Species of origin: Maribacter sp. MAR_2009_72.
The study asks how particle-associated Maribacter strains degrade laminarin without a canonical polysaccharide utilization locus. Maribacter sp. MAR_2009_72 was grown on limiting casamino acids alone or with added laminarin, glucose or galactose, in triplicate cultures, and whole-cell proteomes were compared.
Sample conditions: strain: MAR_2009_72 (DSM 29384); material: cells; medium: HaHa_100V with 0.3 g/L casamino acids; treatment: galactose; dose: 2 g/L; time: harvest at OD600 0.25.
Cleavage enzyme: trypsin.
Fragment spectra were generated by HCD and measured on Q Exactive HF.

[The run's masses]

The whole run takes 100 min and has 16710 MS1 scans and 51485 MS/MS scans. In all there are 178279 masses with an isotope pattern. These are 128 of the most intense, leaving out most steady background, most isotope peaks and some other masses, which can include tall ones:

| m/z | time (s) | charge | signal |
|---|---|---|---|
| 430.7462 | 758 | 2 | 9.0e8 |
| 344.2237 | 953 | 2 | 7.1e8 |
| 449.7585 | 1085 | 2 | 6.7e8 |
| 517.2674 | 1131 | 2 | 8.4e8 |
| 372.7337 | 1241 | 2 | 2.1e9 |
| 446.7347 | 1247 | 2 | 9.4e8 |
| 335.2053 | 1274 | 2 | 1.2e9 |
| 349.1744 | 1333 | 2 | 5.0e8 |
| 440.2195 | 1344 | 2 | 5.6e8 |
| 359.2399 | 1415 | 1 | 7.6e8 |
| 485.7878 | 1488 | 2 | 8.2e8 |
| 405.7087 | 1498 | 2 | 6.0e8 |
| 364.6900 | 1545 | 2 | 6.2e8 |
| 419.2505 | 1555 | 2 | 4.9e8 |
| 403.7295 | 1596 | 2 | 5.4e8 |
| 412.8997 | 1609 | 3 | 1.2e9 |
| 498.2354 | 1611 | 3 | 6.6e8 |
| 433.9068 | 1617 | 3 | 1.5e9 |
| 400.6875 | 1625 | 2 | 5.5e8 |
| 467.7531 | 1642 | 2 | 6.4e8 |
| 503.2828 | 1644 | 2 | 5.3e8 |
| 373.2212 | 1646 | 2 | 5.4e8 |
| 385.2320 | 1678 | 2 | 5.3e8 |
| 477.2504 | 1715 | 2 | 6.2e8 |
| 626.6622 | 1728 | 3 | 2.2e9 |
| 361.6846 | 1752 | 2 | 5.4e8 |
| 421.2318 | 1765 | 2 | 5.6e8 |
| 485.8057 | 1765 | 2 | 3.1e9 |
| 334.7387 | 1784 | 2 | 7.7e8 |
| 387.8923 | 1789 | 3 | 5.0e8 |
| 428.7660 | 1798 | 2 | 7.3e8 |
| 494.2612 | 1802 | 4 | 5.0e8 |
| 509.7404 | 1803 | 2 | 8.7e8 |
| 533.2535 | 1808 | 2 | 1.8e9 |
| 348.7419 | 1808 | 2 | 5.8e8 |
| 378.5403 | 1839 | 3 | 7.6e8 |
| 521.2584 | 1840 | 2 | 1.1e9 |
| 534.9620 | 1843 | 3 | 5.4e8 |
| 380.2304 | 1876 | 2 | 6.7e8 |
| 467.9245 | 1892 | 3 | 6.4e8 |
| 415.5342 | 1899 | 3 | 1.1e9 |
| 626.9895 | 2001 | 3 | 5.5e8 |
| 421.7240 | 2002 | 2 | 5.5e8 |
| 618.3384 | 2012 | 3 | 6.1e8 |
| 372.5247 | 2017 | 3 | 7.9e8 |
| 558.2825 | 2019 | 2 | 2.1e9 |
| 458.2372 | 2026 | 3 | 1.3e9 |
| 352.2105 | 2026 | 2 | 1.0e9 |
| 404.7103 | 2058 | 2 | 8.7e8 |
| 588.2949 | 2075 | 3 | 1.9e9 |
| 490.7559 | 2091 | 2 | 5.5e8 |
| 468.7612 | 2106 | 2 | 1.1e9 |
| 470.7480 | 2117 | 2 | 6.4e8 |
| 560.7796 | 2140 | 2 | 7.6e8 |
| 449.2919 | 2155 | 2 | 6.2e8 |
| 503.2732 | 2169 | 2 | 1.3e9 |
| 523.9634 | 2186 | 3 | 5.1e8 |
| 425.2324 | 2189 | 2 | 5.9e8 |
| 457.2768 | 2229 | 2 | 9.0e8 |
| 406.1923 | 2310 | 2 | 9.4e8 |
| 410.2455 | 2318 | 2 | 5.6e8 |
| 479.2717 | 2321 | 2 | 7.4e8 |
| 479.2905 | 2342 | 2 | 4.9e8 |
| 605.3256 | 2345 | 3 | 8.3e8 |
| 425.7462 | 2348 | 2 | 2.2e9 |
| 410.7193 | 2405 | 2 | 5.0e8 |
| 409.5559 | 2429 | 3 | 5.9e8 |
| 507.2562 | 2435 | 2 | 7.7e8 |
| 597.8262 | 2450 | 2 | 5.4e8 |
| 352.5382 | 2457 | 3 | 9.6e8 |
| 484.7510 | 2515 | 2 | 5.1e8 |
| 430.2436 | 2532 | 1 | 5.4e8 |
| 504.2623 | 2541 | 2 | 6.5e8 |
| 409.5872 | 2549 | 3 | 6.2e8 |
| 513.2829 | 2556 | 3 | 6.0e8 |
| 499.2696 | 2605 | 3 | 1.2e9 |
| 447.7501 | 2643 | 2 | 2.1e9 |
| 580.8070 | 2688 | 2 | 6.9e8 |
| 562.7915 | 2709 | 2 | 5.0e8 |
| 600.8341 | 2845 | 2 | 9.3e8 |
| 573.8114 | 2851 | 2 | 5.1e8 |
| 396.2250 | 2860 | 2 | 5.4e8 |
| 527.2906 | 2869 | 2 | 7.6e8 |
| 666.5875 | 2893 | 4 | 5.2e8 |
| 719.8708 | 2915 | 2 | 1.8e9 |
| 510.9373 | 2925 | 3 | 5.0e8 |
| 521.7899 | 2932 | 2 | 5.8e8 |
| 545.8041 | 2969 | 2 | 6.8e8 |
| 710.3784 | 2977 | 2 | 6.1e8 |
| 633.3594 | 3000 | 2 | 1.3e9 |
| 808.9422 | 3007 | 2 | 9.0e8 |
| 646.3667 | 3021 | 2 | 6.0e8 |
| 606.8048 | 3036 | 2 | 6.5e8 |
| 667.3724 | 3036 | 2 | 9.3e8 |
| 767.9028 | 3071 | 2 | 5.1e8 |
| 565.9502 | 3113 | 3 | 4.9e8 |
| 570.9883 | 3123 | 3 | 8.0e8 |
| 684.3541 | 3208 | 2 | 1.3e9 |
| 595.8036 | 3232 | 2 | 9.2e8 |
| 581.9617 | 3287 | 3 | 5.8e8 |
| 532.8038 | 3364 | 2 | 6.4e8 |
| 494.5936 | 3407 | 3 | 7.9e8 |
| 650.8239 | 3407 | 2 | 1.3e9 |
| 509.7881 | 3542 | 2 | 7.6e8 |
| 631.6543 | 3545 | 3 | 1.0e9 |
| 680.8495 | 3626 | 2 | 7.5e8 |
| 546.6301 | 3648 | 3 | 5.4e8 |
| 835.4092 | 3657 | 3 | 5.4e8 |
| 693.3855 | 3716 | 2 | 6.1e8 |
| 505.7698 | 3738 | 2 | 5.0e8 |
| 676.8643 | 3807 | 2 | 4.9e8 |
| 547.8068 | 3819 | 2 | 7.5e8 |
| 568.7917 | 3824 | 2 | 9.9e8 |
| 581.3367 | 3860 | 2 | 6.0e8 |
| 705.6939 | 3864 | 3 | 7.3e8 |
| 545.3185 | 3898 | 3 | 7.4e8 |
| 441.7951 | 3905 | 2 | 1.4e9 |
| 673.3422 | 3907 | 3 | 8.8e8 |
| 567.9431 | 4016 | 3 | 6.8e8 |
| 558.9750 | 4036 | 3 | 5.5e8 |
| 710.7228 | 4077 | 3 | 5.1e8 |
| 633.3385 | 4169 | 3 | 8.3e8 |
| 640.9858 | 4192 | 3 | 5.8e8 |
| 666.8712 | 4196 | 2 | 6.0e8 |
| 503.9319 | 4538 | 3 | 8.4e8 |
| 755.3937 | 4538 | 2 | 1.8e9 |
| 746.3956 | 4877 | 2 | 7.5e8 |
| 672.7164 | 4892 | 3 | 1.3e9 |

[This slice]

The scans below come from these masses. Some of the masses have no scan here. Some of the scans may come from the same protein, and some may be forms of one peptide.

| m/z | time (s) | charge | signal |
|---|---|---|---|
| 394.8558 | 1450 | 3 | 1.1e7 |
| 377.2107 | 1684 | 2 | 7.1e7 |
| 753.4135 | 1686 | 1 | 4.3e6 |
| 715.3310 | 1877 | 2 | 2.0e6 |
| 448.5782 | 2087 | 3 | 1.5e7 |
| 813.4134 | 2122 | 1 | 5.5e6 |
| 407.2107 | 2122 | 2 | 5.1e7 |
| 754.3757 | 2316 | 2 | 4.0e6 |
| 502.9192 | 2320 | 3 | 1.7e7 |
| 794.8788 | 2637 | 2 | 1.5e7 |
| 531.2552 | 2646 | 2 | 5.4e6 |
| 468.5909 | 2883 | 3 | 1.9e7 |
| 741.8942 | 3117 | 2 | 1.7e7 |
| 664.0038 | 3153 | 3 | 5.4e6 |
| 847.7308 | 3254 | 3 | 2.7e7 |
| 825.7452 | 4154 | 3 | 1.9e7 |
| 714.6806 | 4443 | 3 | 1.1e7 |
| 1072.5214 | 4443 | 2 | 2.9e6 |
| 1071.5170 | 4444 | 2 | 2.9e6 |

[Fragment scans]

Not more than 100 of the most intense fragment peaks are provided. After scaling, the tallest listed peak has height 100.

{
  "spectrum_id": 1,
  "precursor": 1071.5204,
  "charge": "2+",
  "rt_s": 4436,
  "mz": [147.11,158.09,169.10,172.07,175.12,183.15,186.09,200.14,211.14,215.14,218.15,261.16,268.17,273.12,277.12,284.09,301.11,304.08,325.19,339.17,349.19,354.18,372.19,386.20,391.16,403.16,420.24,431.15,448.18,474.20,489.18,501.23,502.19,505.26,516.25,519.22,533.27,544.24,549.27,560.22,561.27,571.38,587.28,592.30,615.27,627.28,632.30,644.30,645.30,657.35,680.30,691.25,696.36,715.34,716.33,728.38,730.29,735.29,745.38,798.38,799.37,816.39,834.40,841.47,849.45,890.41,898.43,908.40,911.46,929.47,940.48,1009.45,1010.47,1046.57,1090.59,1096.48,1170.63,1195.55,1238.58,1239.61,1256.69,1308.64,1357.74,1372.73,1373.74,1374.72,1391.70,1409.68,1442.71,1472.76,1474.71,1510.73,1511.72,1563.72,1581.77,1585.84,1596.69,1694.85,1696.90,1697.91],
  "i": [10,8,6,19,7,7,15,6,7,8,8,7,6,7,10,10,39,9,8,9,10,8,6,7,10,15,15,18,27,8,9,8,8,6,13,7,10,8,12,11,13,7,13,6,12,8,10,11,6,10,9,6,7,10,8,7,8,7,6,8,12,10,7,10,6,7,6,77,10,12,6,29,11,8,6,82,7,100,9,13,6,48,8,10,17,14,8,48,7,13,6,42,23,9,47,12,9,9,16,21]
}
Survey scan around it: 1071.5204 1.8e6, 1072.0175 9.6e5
Identified fragments:
y1: 147.11
y2: 218.15
y3: 349.19
y5: 549.27
y6: 680.30
y8: 908.40
y9: 1009.45
y10: 1096.48
y11: 1195.55
y12: 1308.64
y13: 1409.68
y14: 1510.73
y15: 1581.77
y16: 1694.85
b2: 172.07
b3: 301.11
b4: 448.18
b5: 561.27
b6: 632.30
b8: 834.40
y2-18: 200.14
b3-17: 284.09
b4-17: 431.15
b5-17: 544.24
b6-17: 615.27
b7-18: 715.34
b7-17: 716.33
b8-18: 816.39
b9-18: 929.47
a3: 273.12
a5: 533.27
internal TI: 215.14
internal FI: 261.16
internal EF: 277.12
internal NEF: 391.16
internal EAMA: 403.16
internal PMME: 489.18
internal PMMEA: 560.22
ID: GNEFIATTIVSTPMMEAMAK
Estimated probability: 0.99
Not ruled out: none in contention

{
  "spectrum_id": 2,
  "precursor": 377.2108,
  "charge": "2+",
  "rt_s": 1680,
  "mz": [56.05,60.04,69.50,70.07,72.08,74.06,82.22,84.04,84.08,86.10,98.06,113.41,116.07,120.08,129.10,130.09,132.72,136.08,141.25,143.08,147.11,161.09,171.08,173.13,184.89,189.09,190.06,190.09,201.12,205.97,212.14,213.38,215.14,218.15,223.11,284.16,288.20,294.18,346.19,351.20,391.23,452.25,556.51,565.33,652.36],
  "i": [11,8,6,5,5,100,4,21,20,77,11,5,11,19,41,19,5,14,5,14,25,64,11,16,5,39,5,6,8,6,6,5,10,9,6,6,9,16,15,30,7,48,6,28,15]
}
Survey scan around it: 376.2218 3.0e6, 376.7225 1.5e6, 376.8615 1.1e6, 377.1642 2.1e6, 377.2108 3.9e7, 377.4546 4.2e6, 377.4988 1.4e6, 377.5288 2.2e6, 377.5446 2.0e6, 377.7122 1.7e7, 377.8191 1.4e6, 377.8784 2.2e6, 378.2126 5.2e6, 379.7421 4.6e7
Identified fragments:
y1: 147.11
y2: 294.18
y3: 351.20
y4: 452.25
y5: 565.33
y6: 652.36
b2: 189.09
y1-18: 129.10
y1-17: 130.09
b2-18: 171.08
b3-18: 284.16
a1: 74.06
a2: 161.09
internal SL-28: 173.13
internal SL: 201.12
internal LT: 215.14
Imm-S: 60.04
Imm-K-17: 84.08
Imm-L/I: 86.10
Imm-F: 120.08
b2 M+1: 190.09
ID: TSLTGFK
Estimated probability: 0.99
Not ruled out: none in contention

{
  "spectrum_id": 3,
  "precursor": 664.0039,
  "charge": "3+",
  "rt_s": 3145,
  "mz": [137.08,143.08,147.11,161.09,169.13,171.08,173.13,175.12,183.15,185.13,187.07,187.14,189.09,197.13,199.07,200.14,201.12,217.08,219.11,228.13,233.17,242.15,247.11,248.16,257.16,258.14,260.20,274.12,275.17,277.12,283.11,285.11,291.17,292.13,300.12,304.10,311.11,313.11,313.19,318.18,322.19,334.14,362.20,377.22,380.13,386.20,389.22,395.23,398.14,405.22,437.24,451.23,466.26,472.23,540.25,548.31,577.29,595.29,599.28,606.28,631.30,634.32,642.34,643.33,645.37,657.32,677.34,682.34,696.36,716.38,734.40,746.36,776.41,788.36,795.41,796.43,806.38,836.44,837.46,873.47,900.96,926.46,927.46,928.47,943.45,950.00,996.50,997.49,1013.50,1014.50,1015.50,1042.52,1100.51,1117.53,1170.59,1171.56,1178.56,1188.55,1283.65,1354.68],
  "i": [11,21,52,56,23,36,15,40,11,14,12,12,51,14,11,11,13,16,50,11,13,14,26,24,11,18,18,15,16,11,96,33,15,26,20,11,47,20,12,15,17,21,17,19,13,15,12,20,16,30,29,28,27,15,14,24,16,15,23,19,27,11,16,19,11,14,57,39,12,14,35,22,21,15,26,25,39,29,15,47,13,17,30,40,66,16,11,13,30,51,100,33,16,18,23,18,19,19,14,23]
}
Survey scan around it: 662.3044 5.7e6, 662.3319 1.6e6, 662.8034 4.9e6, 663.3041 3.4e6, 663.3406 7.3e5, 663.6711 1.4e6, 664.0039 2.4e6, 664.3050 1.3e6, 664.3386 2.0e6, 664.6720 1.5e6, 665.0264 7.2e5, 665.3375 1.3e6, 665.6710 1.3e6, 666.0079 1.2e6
Identified fragments:
y1: 147.11
y3: 291.17
y4: 362.20
y6: 548.31
y7: 677.34
y8: 776.41
y9: 873.47
y9^2: 437.24
y13^2: 696.36
b5: 599.28
b6: 746.36
b9: 1117.53
b11^2: 657.32
y3-18^2: 137.08
b9-17: 1100.51
b14-17^2: 806.38
ID: [Gln->pyro-Glu]-QMLKDFKENPVESVAGSK
Estimated probability: 0.98
Not ruled out: none in contention

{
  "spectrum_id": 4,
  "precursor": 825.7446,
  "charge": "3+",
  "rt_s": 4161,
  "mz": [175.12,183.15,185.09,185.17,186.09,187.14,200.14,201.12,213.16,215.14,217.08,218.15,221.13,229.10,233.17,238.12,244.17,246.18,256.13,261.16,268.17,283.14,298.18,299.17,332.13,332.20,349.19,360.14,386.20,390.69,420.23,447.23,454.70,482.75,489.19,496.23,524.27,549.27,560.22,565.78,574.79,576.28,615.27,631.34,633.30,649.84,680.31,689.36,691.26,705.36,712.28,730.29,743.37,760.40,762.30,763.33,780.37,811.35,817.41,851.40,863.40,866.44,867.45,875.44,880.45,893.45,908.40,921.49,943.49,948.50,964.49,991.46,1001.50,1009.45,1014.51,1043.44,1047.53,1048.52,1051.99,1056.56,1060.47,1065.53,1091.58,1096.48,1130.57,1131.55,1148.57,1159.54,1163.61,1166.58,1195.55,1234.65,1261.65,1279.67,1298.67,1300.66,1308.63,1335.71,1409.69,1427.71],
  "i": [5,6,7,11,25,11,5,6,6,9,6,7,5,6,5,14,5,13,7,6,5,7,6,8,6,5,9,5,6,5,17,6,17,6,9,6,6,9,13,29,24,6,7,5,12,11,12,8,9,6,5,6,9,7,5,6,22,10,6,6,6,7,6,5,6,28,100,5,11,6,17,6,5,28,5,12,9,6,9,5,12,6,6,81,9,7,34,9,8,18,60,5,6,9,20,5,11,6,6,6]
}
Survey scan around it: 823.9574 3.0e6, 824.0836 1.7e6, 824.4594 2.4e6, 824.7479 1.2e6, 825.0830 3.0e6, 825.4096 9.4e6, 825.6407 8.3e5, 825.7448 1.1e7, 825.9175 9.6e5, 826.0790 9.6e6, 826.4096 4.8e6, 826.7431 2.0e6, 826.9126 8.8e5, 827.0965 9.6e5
Identified fragments:
y2: 218.15
y3: 349.19
y4: 420.23
y5: 549.27
y6: 680.31
y7: 811.35
y8: 908.40
y8^2: 454.70
y9: 1009.45
y10: 1096.48
y11: 1195.55
y12: 1308.63
y13: 1409.69
b6: 633.30
b7: 780.37
b7^2: 390.69
b8: 893.45
b8^2: 447.23
b9: 964.49
b9^2: 482.75
b10: 1065.53
b11: 1166.58
b12: 1279.67
y2-18: 200.14
y2-17: 201.12
y9-18^2: 496.23
b7-17: 763.33
b8-18: 875.44
b10-18: 1047.53
b10-17: 1048.52
b10-18^2: 524.27
b11-18: 1148.57
b11-18^2: 574.79
b12-18: 1261.65
b12-18^2: 631.34
internal IV-28: 185.17
internal TI-28: 187.14
internal IV: 213.16
internal TI: 215.14
internal PM: 229.10
internal FI-28: 233.17
internal FI: 261.16
internal MEA: 332.13
internal FIA: 332.20
internal PMM: 360.14
internal PMME: 489.19
internal PMMEA: 560.22
ID: GFKGNEFIATTIVSTPMMEAMAK via the M+1 peak
Estimated probability: 0.99
Not ruled out: none in contention

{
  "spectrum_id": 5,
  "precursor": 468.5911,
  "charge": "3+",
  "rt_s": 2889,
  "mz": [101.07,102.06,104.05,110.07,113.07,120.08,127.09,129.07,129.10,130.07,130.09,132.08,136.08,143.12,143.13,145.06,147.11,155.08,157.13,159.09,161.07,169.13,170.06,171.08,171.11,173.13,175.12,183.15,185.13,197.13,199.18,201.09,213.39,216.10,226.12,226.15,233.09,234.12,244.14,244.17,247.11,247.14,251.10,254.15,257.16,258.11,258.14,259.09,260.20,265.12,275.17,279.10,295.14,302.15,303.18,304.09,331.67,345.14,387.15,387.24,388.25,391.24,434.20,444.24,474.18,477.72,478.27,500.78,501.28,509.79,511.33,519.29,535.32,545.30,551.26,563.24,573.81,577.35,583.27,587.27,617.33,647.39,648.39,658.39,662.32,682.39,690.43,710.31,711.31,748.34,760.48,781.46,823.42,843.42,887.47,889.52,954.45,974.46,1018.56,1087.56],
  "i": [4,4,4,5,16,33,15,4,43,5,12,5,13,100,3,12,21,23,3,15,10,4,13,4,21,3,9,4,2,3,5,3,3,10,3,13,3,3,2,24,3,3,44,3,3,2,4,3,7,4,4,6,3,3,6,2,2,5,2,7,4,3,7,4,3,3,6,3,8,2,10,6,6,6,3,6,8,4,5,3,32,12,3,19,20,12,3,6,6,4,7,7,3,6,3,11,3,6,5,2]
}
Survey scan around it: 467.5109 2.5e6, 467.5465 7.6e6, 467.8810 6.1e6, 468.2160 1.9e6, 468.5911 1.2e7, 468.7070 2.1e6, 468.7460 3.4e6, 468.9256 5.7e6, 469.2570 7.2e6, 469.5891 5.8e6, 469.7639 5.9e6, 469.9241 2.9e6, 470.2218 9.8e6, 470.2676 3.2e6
Identified fragments:
y1: 147.11
y2: 260.20
y3: 391.24
y4: 519.29
y5: 647.39
y6: 760.48
y7: 889.52
y8: 1018.56
y8^2: 509.79
y9^2: 545.30
y10^2: 573.81
y11^2: 617.33
b2: 171.11
b3: 258.14
y1-18: 129.10
y1-17: 130.09
y4-18: 501.28
y8-18^2: 500.78
a2: 143.12
internal SGA: 216.10
internal GAE: 258.11
internal SGAE: 345.14
internal GAEE: 387.15
Imm-Q: 101.07
Imm-E: 102.06
Imm-M: 104.05
ID: GISGAEEIKQMLK
Estimated probability: 0.99
Not ruled out: none in contention

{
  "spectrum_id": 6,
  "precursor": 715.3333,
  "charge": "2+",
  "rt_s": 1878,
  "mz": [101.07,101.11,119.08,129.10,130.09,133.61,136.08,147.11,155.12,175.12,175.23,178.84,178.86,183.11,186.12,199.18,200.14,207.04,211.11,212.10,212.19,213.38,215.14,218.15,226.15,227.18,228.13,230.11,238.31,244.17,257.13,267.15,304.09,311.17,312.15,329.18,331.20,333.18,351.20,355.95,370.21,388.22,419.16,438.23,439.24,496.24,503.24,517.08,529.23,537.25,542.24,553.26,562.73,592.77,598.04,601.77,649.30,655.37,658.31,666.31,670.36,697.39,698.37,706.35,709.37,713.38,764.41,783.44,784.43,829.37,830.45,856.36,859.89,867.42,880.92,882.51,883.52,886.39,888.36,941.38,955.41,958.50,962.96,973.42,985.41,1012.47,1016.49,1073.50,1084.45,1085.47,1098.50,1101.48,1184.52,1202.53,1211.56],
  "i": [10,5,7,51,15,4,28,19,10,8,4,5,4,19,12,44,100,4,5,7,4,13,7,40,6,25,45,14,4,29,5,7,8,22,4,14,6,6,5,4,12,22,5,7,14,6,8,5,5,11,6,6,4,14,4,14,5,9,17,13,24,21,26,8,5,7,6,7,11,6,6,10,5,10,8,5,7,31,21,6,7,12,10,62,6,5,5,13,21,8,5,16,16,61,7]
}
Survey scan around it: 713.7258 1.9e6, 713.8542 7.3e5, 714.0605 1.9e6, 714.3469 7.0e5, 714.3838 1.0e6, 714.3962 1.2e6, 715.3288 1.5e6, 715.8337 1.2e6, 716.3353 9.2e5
Identified fragments:
y1: 147.11
y2: 244.17
y3: 331.20
y4: 388.22
y5: 503.24
y6: 666.31
y7: 829.37
y8: 886.39
y9: 973.42
y10: 1101.48
y11: 1202.53
y11^2: 601.77
y12^2: 658.31
b2: 228.13
b3: 329.18
y1-18: 129.10
y1-17: 130.09
y2-18: 226.15
y4-18: 370.21
y9-18: 955.41
y10-17: 1084.45
y10-18^2: 542.24
y11-18: 1184.52
y11-18^2: 592.77
y12-18^2: 649.30
b2-17: 211.11
b3-18: 311.17
b3-17: 312.15
a2: 200.14
internal TQ-18: 212.10
internal LT: 215.14
internal TQ: 230.11
Imm-Q: 101.07
Imm-K: 101.11
Imm-Y: 136.08
ID: NLTQSGYYDGSPK
Estimated probability: 0.99
Not ruled out: none in contention
Probable second peptide in the scan: ILEGKGDYGYDAK/2 at m/z 714.85, with y2 218.15, b2 227.18, y3 333.18, y4 496.24, y5 553.26, b7 713.38, b11 1211.56

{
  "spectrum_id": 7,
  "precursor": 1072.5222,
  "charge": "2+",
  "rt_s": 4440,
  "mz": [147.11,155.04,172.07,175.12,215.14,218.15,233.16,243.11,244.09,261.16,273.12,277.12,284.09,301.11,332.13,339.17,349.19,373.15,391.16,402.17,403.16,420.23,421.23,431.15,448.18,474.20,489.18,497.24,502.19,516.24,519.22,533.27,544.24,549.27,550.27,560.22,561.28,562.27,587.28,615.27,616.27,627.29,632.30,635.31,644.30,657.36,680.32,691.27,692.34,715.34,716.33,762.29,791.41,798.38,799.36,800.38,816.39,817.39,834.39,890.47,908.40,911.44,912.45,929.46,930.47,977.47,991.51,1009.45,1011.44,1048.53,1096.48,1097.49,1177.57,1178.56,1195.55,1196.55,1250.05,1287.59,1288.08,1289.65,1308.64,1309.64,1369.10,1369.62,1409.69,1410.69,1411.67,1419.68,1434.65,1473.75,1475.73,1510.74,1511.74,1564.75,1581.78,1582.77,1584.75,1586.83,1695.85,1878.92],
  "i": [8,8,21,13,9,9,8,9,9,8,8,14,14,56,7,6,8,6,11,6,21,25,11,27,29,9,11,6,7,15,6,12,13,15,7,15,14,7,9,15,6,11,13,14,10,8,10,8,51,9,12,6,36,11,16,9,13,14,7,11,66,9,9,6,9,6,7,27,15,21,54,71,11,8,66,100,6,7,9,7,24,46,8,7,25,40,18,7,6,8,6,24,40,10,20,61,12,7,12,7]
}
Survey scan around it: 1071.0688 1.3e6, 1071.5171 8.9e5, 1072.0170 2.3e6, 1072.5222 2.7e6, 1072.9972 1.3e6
Identified fragments:
y1: 147.11
y2: 218.15
y3: 349.19
y4: 420.23
y5: 549.27
y6: 680.32
y8: 908.40
y9: 1009.45
y10: 1096.48
y11: 1195.55
y12: 1308.64
y13: 1409.69
y14: 1510.74
y15: 1581.78
b2: 172.07
b3: 301.11
b4: 448.18
b5: 561.28
b6: 632.30
b8: 834.39
y15-17: 1564.75
y17-18^2: 912.45
y18-17^2: 977.47
b2-17: 155.04
b3-17: 284.09
b4-17: 431.15
b5-17: 544.24
b6-17: 615.27
b7-18: 715.34
b7-17: 716.33
b8-18: 816.39
b8-17: 817.39
b9-18: 929.46
b9-17: 930.47
a3: 273.12
a5: 533.27
internal TI: 215.14
internal FI-28: 233.16
internal NE: 244.09
internal FI: 261.16
internal EF: 277.12
internal MEA: 332.13
internal NEF-18: 373.15
internal NEF: 391.16
internal PMME: 489.18
internal PMMEA: 560.22
internal PMMEAM: 691.27
y10 M+1: 1097.49
y11 M+1: 1196.55
y12 M+1: 1309.64
y13 M+1: 1410.69
y14 M+1: 1511.74
ID: GNEFIATTIVSTPMMEAMAK via the M+2 peak
Estimated probability: 0.98
Not ruled out: none in contention

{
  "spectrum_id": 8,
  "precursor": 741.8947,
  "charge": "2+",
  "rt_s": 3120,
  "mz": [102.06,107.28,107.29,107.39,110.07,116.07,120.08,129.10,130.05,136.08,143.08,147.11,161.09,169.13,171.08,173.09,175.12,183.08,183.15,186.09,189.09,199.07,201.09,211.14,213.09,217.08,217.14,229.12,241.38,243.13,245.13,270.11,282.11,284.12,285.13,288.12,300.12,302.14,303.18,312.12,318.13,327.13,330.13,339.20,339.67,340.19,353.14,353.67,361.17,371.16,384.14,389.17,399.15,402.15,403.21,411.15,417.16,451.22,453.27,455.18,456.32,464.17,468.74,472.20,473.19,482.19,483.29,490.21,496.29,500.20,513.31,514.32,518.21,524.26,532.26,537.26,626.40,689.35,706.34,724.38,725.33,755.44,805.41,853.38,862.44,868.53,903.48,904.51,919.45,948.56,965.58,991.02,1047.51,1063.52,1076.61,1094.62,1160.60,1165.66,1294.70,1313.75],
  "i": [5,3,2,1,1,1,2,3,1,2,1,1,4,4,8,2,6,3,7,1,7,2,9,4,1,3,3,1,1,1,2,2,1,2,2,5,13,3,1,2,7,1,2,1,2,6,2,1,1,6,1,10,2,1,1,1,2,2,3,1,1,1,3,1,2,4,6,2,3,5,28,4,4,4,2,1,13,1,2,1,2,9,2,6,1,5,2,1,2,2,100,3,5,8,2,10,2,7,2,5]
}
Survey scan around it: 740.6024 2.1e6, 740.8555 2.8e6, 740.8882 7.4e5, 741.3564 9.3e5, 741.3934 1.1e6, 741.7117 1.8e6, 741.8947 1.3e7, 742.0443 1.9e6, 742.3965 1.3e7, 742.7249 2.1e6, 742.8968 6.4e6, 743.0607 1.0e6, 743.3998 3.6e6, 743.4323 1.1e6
Identified fragments:
y1: 175.12
y2: 303.18
y4: 513.31
y5: 626.40
y6: 755.44
y7: 868.53
y8: 965.58
y8^2: 483.29
y9: 1094.62
y10: 1165.66
y11: 1294.70
b2: 189.09
b3: 318.13
b4: 389.17
b5: 518.21
y4-17: 496.29
y8-17: 948.56
y9-18: 1076.61
b2-18: 171.08
b3-18: 300.12
b4-18: 371.16
b5-18: 500.20
a2: 161.09
a4: 361.17
a5: 490.21
internal EA-28: 173.09
internal EA-18: 183.08
internal PL-28: 183.15
internal SE-18: 199.07
internal EA: 201.09
internal PL: 211.14
internal SE: 217.08
internal LE: 243.13
internal SEA-18: 270.11
internal SEA: 288.12
internal EAE-18: 312.12
internal EAE: 330.13
internal PLQ: 339.20
internal EPL: 340.19
internal SEAE: 417.16
Imm-E: 102.06
ID: TSEAEPLEIPLQR
Estimated probability: 0.99
Not ruled out: none in contention
Probable second peptide in the scan: FHGGHGIVGGQIPLGAGMAFGDK/3 at m/z 741.71, with y1 147.11, b2 285.13, y5 537.26, b7 706.34, b8 805.41, y9 853.38, b10 919.45, b11 1047.51, y11 1063.52, b12 1160.60

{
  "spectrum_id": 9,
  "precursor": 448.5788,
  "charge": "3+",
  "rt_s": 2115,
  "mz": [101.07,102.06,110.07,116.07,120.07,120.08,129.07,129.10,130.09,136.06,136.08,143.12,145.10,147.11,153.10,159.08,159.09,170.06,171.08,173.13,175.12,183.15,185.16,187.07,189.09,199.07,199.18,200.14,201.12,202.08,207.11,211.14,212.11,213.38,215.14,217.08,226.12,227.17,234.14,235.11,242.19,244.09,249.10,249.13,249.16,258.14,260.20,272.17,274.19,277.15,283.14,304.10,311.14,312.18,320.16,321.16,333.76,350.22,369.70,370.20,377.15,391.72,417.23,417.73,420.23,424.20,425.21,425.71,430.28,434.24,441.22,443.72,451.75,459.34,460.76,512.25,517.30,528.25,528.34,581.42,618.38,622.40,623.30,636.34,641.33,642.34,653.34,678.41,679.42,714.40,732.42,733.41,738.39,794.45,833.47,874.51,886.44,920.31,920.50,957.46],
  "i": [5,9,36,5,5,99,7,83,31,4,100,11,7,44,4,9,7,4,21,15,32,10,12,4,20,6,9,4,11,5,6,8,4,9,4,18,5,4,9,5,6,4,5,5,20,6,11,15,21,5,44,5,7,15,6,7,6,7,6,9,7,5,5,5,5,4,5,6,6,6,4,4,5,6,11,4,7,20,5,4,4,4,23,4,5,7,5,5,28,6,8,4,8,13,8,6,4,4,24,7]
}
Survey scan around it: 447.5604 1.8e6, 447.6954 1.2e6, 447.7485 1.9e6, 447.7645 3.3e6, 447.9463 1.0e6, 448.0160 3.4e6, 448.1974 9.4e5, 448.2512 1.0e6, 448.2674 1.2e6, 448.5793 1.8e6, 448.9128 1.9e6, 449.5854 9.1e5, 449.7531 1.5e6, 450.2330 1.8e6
Identified fragments:
y1: 147.11
y5: 618.38
y6: 732.42
y7: 833.47
y7^2: 417.23
y8: 920.50
y8^2: 460.76
y9^2: 517.30
b2: 311.14
y1-18: 129.10
y1-17: 130.09
y2-18: 258.14
y6-18: 714.40
y8-18^2: 451.75
a2: 283.14
Imm-E: 102.06
Imm-F: 120.08
Imm-Y: 136.08
ID: FYISTNTKLEK
Estimated probability: 0.99
Not ruled out: none in contention

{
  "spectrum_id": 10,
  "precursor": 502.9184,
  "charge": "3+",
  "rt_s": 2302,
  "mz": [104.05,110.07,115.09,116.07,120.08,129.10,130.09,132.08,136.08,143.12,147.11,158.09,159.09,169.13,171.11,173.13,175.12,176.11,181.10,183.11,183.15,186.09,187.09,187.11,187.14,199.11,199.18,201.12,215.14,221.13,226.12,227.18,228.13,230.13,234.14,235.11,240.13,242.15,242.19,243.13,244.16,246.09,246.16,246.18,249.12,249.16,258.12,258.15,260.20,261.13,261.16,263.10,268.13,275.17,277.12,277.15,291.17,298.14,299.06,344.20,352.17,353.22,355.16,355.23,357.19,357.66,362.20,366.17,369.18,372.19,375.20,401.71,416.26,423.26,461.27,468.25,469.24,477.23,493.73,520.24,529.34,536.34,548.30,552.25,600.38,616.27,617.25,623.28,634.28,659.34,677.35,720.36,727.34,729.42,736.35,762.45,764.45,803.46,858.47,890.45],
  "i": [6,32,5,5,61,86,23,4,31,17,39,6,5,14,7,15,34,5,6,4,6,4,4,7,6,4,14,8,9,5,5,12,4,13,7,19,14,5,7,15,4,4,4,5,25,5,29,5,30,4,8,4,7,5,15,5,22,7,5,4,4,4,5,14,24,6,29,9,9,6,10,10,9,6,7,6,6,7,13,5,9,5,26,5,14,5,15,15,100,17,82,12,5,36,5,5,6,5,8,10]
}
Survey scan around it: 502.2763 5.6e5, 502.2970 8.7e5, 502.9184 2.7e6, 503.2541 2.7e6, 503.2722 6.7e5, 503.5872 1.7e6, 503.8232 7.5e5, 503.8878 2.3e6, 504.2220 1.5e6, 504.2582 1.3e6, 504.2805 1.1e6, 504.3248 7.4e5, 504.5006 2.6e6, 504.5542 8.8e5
Relative to scan 3, this peptide measures about 483.26 Da lighter. The peaks in common include scan 3's y1, y3, y4, y6 and y7. Shifted by that mass: that scan's b6 to 263.10 (b2 here), b9 to 634.28 (b5 here).
Identified fragments:
y1: 147.11
y2: 234.14
y3: 291.17
y4: 362.20
y5: 461.27
y6: 548.30
y7: 677.35
b2: 263.10
b4: 520.24
b5: 634.28
b6^2: 366.17
y1-18: 129.10
y1-17: 130.09
y4-18: 344.20
y7-18: 659.34
b5-18: 616.27
b5-17: 617.25
b6-17^2: 357.66
a2: 235.11
internal VAG: 228.13
internal SVA-18: 240.13
internal SVA: 258.15
internal KEN: 372.19
internal KENP: 469.24
Imm-F: 120.08
ID: DFKENPVESVAGSK
Estimated probability: 0.99
Not ruled out: none in contention

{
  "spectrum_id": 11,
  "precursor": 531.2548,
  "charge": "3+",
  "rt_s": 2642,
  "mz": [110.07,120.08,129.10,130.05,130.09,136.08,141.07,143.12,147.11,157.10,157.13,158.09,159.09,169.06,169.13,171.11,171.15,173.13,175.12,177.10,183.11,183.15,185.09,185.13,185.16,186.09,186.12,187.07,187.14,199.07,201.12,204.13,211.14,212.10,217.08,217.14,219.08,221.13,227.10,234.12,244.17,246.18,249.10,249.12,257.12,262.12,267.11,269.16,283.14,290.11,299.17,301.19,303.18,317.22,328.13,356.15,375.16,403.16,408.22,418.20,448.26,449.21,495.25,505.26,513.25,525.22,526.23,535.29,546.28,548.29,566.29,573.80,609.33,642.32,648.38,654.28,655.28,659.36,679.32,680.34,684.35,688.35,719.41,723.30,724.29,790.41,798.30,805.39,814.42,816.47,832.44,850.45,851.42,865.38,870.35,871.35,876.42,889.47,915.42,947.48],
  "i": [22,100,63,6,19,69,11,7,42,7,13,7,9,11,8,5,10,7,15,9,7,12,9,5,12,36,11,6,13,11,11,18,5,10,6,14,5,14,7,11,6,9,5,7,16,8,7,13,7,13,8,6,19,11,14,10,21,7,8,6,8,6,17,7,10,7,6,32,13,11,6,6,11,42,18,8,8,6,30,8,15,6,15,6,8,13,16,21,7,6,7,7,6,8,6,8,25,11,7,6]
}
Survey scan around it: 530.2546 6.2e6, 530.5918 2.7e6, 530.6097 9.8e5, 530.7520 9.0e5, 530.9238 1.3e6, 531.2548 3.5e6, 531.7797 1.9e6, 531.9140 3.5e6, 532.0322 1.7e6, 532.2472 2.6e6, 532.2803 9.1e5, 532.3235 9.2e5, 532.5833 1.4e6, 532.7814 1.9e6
Identified fragments:
y1: 147.11
y2: 246.18
y3: 317.22
y4: 448.26
y5: 535.29
y6: 648.38
y7: 719.41
b2: 185.09
b6: 654.28
b8: 870.35
y1-18: 129.10
y1-17: 130.09
b7-18: 723.30
a2: 157.10
b6 M+1: 655.28
b7-18 M+1: 724.29
b8 M+1: 871.35
ID: SPNPEESEALSMAVK via the M+3 peak
Estimated probability: 0.85
Not ruled out: SPN[Deamidated]PEESEALSMAVK via the M+2 peak [0.05]
Either deamidation, or the instrument picked a heavier isotope.

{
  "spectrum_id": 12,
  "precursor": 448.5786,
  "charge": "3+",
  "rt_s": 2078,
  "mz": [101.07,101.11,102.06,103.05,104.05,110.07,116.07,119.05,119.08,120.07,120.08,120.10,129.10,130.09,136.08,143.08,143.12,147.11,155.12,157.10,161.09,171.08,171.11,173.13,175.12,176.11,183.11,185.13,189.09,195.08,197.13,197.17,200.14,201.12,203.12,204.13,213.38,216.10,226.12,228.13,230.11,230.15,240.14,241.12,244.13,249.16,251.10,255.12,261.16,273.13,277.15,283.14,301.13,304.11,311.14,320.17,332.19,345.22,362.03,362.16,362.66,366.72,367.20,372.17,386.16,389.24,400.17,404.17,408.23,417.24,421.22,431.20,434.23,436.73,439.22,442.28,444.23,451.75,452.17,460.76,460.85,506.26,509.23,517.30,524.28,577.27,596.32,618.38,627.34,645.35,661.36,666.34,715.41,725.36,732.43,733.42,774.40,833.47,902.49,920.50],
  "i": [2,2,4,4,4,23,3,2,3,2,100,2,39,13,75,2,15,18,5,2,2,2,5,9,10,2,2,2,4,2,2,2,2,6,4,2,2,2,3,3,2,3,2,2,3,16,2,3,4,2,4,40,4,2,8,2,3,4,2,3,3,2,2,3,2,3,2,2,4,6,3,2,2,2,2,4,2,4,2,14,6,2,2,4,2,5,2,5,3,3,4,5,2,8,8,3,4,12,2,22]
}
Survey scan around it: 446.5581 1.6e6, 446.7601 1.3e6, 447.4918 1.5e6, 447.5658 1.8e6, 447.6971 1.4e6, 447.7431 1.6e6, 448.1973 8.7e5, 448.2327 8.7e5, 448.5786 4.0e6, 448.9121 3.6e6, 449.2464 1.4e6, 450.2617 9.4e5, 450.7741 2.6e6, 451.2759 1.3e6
Same precursor as scan 9. Shared peaks include scan 9's y1, y5, y6, y7, y7^2, y8, y8^2 and y9^2.
Identified fragments:
y1: 147.11
y3: 389.24
y5: 618.38
y6: 732.43
y6^2: 366.72
y7: 833.47
y7^2: 417.24
y8: 920.50
y8^2: 460.76
y9^2: 517.30
b2: 311.14
y1-18: 129.10
y1-17: 130.09
y6-17: 715.41
y7-18^2: 408.23
y8-18: 902.49
y8-18^2: 451.75
a2: 283.14
internal ST-28: 161.09
internal ST-18: 171.08
internal IS-28: 173.13
internal IS-18: 183.11
internal ST: 189.09
internal IS: 201.12
internal TN: 216.10
internal TK: 230.15
internal YI-28: 249.16
internal YI: 277.15
Imm-K: 101.11
Imm-E: 102.06
Imm-F: 120.08
Imm-Y: 136.08
ID: FYISTNTKLEK
Estimated probability: 0.99
Not ruled out: none in contention

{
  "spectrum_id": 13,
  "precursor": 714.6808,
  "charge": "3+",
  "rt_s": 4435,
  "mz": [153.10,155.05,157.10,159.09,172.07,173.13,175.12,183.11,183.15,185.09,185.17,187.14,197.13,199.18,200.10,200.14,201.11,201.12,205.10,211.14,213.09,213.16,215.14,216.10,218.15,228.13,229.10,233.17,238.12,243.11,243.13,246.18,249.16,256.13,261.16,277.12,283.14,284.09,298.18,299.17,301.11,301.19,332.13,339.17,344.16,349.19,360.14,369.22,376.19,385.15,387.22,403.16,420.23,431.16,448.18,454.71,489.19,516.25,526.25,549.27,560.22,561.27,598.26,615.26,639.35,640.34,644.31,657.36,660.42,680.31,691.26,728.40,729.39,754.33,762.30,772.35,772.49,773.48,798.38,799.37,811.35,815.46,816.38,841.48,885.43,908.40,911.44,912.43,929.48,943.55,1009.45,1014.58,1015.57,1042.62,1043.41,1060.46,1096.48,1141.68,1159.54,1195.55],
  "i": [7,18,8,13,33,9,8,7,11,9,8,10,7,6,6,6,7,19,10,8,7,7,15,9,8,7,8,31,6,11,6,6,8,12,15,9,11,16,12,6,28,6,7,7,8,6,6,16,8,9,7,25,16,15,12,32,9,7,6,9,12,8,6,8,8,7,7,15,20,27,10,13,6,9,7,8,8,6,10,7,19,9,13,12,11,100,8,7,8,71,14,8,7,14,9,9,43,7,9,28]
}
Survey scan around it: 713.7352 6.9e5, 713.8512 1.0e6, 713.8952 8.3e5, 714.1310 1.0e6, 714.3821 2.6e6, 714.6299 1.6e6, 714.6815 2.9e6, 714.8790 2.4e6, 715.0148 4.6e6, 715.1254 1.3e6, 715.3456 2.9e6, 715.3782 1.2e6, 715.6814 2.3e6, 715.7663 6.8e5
Same neutral mass as scan 1, in a different charge state and at about the same time. Recurring here: scan 1's y2, y3, y5, y6, y8, y9, y10 and y11.
Identified fragments:
y2: 218.15
y3: 349.19
y5: 549.27
y6: 680.31
y7: 811.35
y8: 908.40
y8^2: 454.71
y9: 1009.45
y10: 1096.48
y11: 1195.55
b2: 172.07
b3: 301.11
b4: 448.18
b5: 561.27
y2-18: 200.14
y2-17: 201.12
b2-17: 155.05
b3-17: 284.09
b4-17: 431.16
b9-18: 929.48
internal MEA: 332.13
internal PMM: 360.14
internal IATT: 387.22
internal PMMEAM: 691.26
ID: GNEFIATTIVSTPMMEAMAK
Estimated probability: 0.99
Not ruled out: none in contention

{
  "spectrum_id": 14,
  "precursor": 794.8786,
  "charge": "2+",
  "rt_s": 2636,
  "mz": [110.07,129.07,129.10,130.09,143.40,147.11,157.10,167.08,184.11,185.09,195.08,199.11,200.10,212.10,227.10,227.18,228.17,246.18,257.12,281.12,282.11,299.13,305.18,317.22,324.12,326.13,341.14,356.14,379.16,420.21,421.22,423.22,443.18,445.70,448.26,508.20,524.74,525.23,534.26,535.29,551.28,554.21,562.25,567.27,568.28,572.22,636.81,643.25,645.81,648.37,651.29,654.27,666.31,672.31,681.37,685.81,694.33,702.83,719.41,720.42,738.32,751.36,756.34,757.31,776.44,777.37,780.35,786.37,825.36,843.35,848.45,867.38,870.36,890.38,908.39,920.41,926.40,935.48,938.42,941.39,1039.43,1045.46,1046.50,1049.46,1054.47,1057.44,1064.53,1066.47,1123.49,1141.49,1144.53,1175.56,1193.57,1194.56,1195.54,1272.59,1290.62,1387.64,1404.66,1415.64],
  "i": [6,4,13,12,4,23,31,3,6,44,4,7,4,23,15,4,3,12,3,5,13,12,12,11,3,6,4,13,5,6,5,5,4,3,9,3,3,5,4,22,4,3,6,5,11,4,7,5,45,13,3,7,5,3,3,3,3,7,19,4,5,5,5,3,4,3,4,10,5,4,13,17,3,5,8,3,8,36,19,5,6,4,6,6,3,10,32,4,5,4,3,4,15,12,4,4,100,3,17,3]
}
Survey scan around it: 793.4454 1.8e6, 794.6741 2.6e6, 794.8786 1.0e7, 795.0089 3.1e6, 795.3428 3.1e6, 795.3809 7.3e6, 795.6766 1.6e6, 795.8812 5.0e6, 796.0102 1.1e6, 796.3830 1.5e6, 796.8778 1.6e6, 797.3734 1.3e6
Identified fragments:
y1: 147.11
y2: 246.18
y3: 317.22
y4: 448.26
y5: 535.29
y6: 648.37
y7: 719.41
y8: 848.45
y9: 935.48
y10: 1064.53
y11: 1193.57
y12: 1290.62
y12^2: 645.81
y13: 1404.66
y13^2: 702.83
y14^2: 751.36
b2: 185.09
b3: 299.13
b5: 525.23
b6: 654.27
b9: 941.39
b10: 1054.47
b11: 1141.49
y1-18: 129.10
y1-17: 130.09
y11-18: 1175.56
y12-18^2: 636.81
y13-17: 1387.64
y13-17^2: 694.33
b2-18: 167.08
b3-18: 281.12
b3-17: 282.11
b4-17: 379.16
b5-17: 508.20
b11-18: 1123.49
a2: 157.10
precursor-17^2: 786.37
internal PN-28: 184.11
internal PE-28: 199.11
internal PN: 212.10
internal PE: 227.10
internal NPE: 341.14
internal PEE: 356.14
internal PEES: 443.18
internal PEESE: 572.22
internal PEESEA: 643.25
ID: SPNPEESEALSMAVK
Estimated probability: 0.99
Not ruled out: none in contention

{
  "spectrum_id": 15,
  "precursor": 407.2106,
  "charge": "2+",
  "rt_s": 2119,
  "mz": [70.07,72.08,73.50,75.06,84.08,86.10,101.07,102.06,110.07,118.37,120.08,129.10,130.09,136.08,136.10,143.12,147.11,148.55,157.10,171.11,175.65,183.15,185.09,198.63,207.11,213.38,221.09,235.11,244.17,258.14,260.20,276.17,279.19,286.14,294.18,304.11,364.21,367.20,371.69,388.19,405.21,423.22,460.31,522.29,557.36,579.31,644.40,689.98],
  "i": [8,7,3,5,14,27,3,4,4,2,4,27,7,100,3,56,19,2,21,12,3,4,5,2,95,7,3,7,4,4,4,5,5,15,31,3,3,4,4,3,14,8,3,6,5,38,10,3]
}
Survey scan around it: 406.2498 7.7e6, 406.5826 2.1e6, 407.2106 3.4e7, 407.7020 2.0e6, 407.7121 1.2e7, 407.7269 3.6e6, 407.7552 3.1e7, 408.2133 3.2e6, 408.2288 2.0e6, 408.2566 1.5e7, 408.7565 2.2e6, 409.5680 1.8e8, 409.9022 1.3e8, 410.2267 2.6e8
Identified fragments:
y1: 147.11
y2: 294.18
y3: 423.22
y4: 522.29
y5: 579.31
y6^2: 371.69
b2: 235.11
y1-18: 129.10
y1-17: 130.09
y2-18: 276.17
y3-18: 405.21
a2: 207.11
internal GV: 157.10
internal GVE: 286.14
Imm-V: 72.08
Imm-K-17: 84.08
Imm-E: 102.06
Imm-F: 120.08
Imm-Y: 136.08
ID: AYGVEFK
Estimated probability: 0.99
Not ruled out: none in contention

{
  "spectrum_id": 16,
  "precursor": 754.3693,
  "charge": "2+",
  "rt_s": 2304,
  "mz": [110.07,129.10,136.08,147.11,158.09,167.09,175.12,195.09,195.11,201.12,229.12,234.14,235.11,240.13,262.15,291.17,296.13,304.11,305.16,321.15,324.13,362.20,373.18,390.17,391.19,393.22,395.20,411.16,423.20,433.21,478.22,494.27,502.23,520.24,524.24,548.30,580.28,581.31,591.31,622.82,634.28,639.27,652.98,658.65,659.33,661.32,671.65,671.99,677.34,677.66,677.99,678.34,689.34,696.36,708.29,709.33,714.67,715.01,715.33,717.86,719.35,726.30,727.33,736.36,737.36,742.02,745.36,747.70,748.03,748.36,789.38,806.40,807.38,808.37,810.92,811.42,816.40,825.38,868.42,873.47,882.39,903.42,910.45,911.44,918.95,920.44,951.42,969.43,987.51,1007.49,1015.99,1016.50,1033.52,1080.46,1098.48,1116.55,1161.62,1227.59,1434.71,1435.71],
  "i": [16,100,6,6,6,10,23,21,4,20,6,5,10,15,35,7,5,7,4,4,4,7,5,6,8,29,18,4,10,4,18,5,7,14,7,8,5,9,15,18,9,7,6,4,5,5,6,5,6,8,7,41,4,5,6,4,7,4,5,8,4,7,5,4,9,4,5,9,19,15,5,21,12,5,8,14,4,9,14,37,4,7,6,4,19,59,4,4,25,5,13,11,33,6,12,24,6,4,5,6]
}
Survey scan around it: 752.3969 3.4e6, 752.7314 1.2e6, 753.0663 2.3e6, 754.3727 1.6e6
Identified fragments:
y1: 147.11
y2: 234.14
y3: 291.17
y4: 362.20
y6: 548.30
y7: 677.34
y9: 873.47
y10: 987.51
y11: 1116.55
y12^2: 622.82
y13^2: 696.36
b3: 391.19
b4: 520.24
b5: 634.28
y1-18: 129.10
y7-18: 659.33
b3-18: 373.18
b4-18: 502.23
a2: 235.11
precursor-17^2: 745.36
ID: DFKENPVESVAGSK via the M+1 peak
Estimated probability: 0.90
Not ruled out: none in contention

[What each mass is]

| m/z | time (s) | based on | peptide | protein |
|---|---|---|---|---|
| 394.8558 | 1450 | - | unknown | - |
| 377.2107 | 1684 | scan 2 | TSLTGFK | Phosphoglucomutase (A0A1H4TF95) |
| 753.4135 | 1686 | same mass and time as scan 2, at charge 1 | TSLTGFK | Phosphoglucomutase (A0A1H4TF95) |
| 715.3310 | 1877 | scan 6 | NLTQSGYYDGSPK | - |
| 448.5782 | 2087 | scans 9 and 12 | FYISTNTKLEK | Phosphoglucomutase (A0A1H4TF95) |
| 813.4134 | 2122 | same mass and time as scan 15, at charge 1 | AYGVEFK | Phosphoglucomutase (A0A1H4TF95) |
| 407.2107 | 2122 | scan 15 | AYGVEFK | Phosphoglucomutase (A0A1H4TF95) |
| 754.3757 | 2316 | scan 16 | DFKENPVESVAGSK via the M+1 peak | Phosphoglucomutase (A0A1H4TF95) |
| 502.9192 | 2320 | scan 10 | DFKENPVESVAGSK | Phosphoglucomutase (A0A1H4TF95) |
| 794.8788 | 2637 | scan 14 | SPNPEESEALSMAVK | Phosphoglucomutase (A0A1H4TF95) |
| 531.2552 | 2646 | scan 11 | SPNPEESEALSMAVK via the M+3 peak | Phosphoglucomutase (A0A1H4TF95) |
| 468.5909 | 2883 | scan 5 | GISGAEEIKQMLK | Phosphoglucomutase (A0A1H4TF95) |
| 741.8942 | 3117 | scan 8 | TSEAEPLEIPLQR | - |
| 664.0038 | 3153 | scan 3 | [Gln->pyro-Glu]-QMLKDFKENPVESVAGSK | Phosphoglucomutase (A0A1H4TF95) |
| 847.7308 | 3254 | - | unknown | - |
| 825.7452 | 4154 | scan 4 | GFKGNEFIATTIVSTPMMEAMAK via the M+1 peak | Phosphoglucomutase (A0A1H4TF95) |
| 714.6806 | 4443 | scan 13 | GNEFIATTIVSTPMMEAMAK | Phosphoglucomutase (A0A1H4TF95) |
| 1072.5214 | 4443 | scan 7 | GNEFIATTIVSTPMMEAMAK via the M+2 peak | Phosphoglucomutase (A0A1H4TF95) |
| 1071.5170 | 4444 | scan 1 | GNEFIATTIVSTPMMEAMAK | Phosphoglucomutase (A0A1H4TF95) |

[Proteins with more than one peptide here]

- Scans 1, 2, 3, 4, 5, 7, 9, 10, 11, 12, 13, 14, 15 and 16: 9 peptides of Phosphoglucomutase (SAMN05192540_3454, A0A1H4TF95, Maribacter dokdonensis). These scans cover residues 268-282, 337-373, 454-480 and 534-544 of its 569 residues.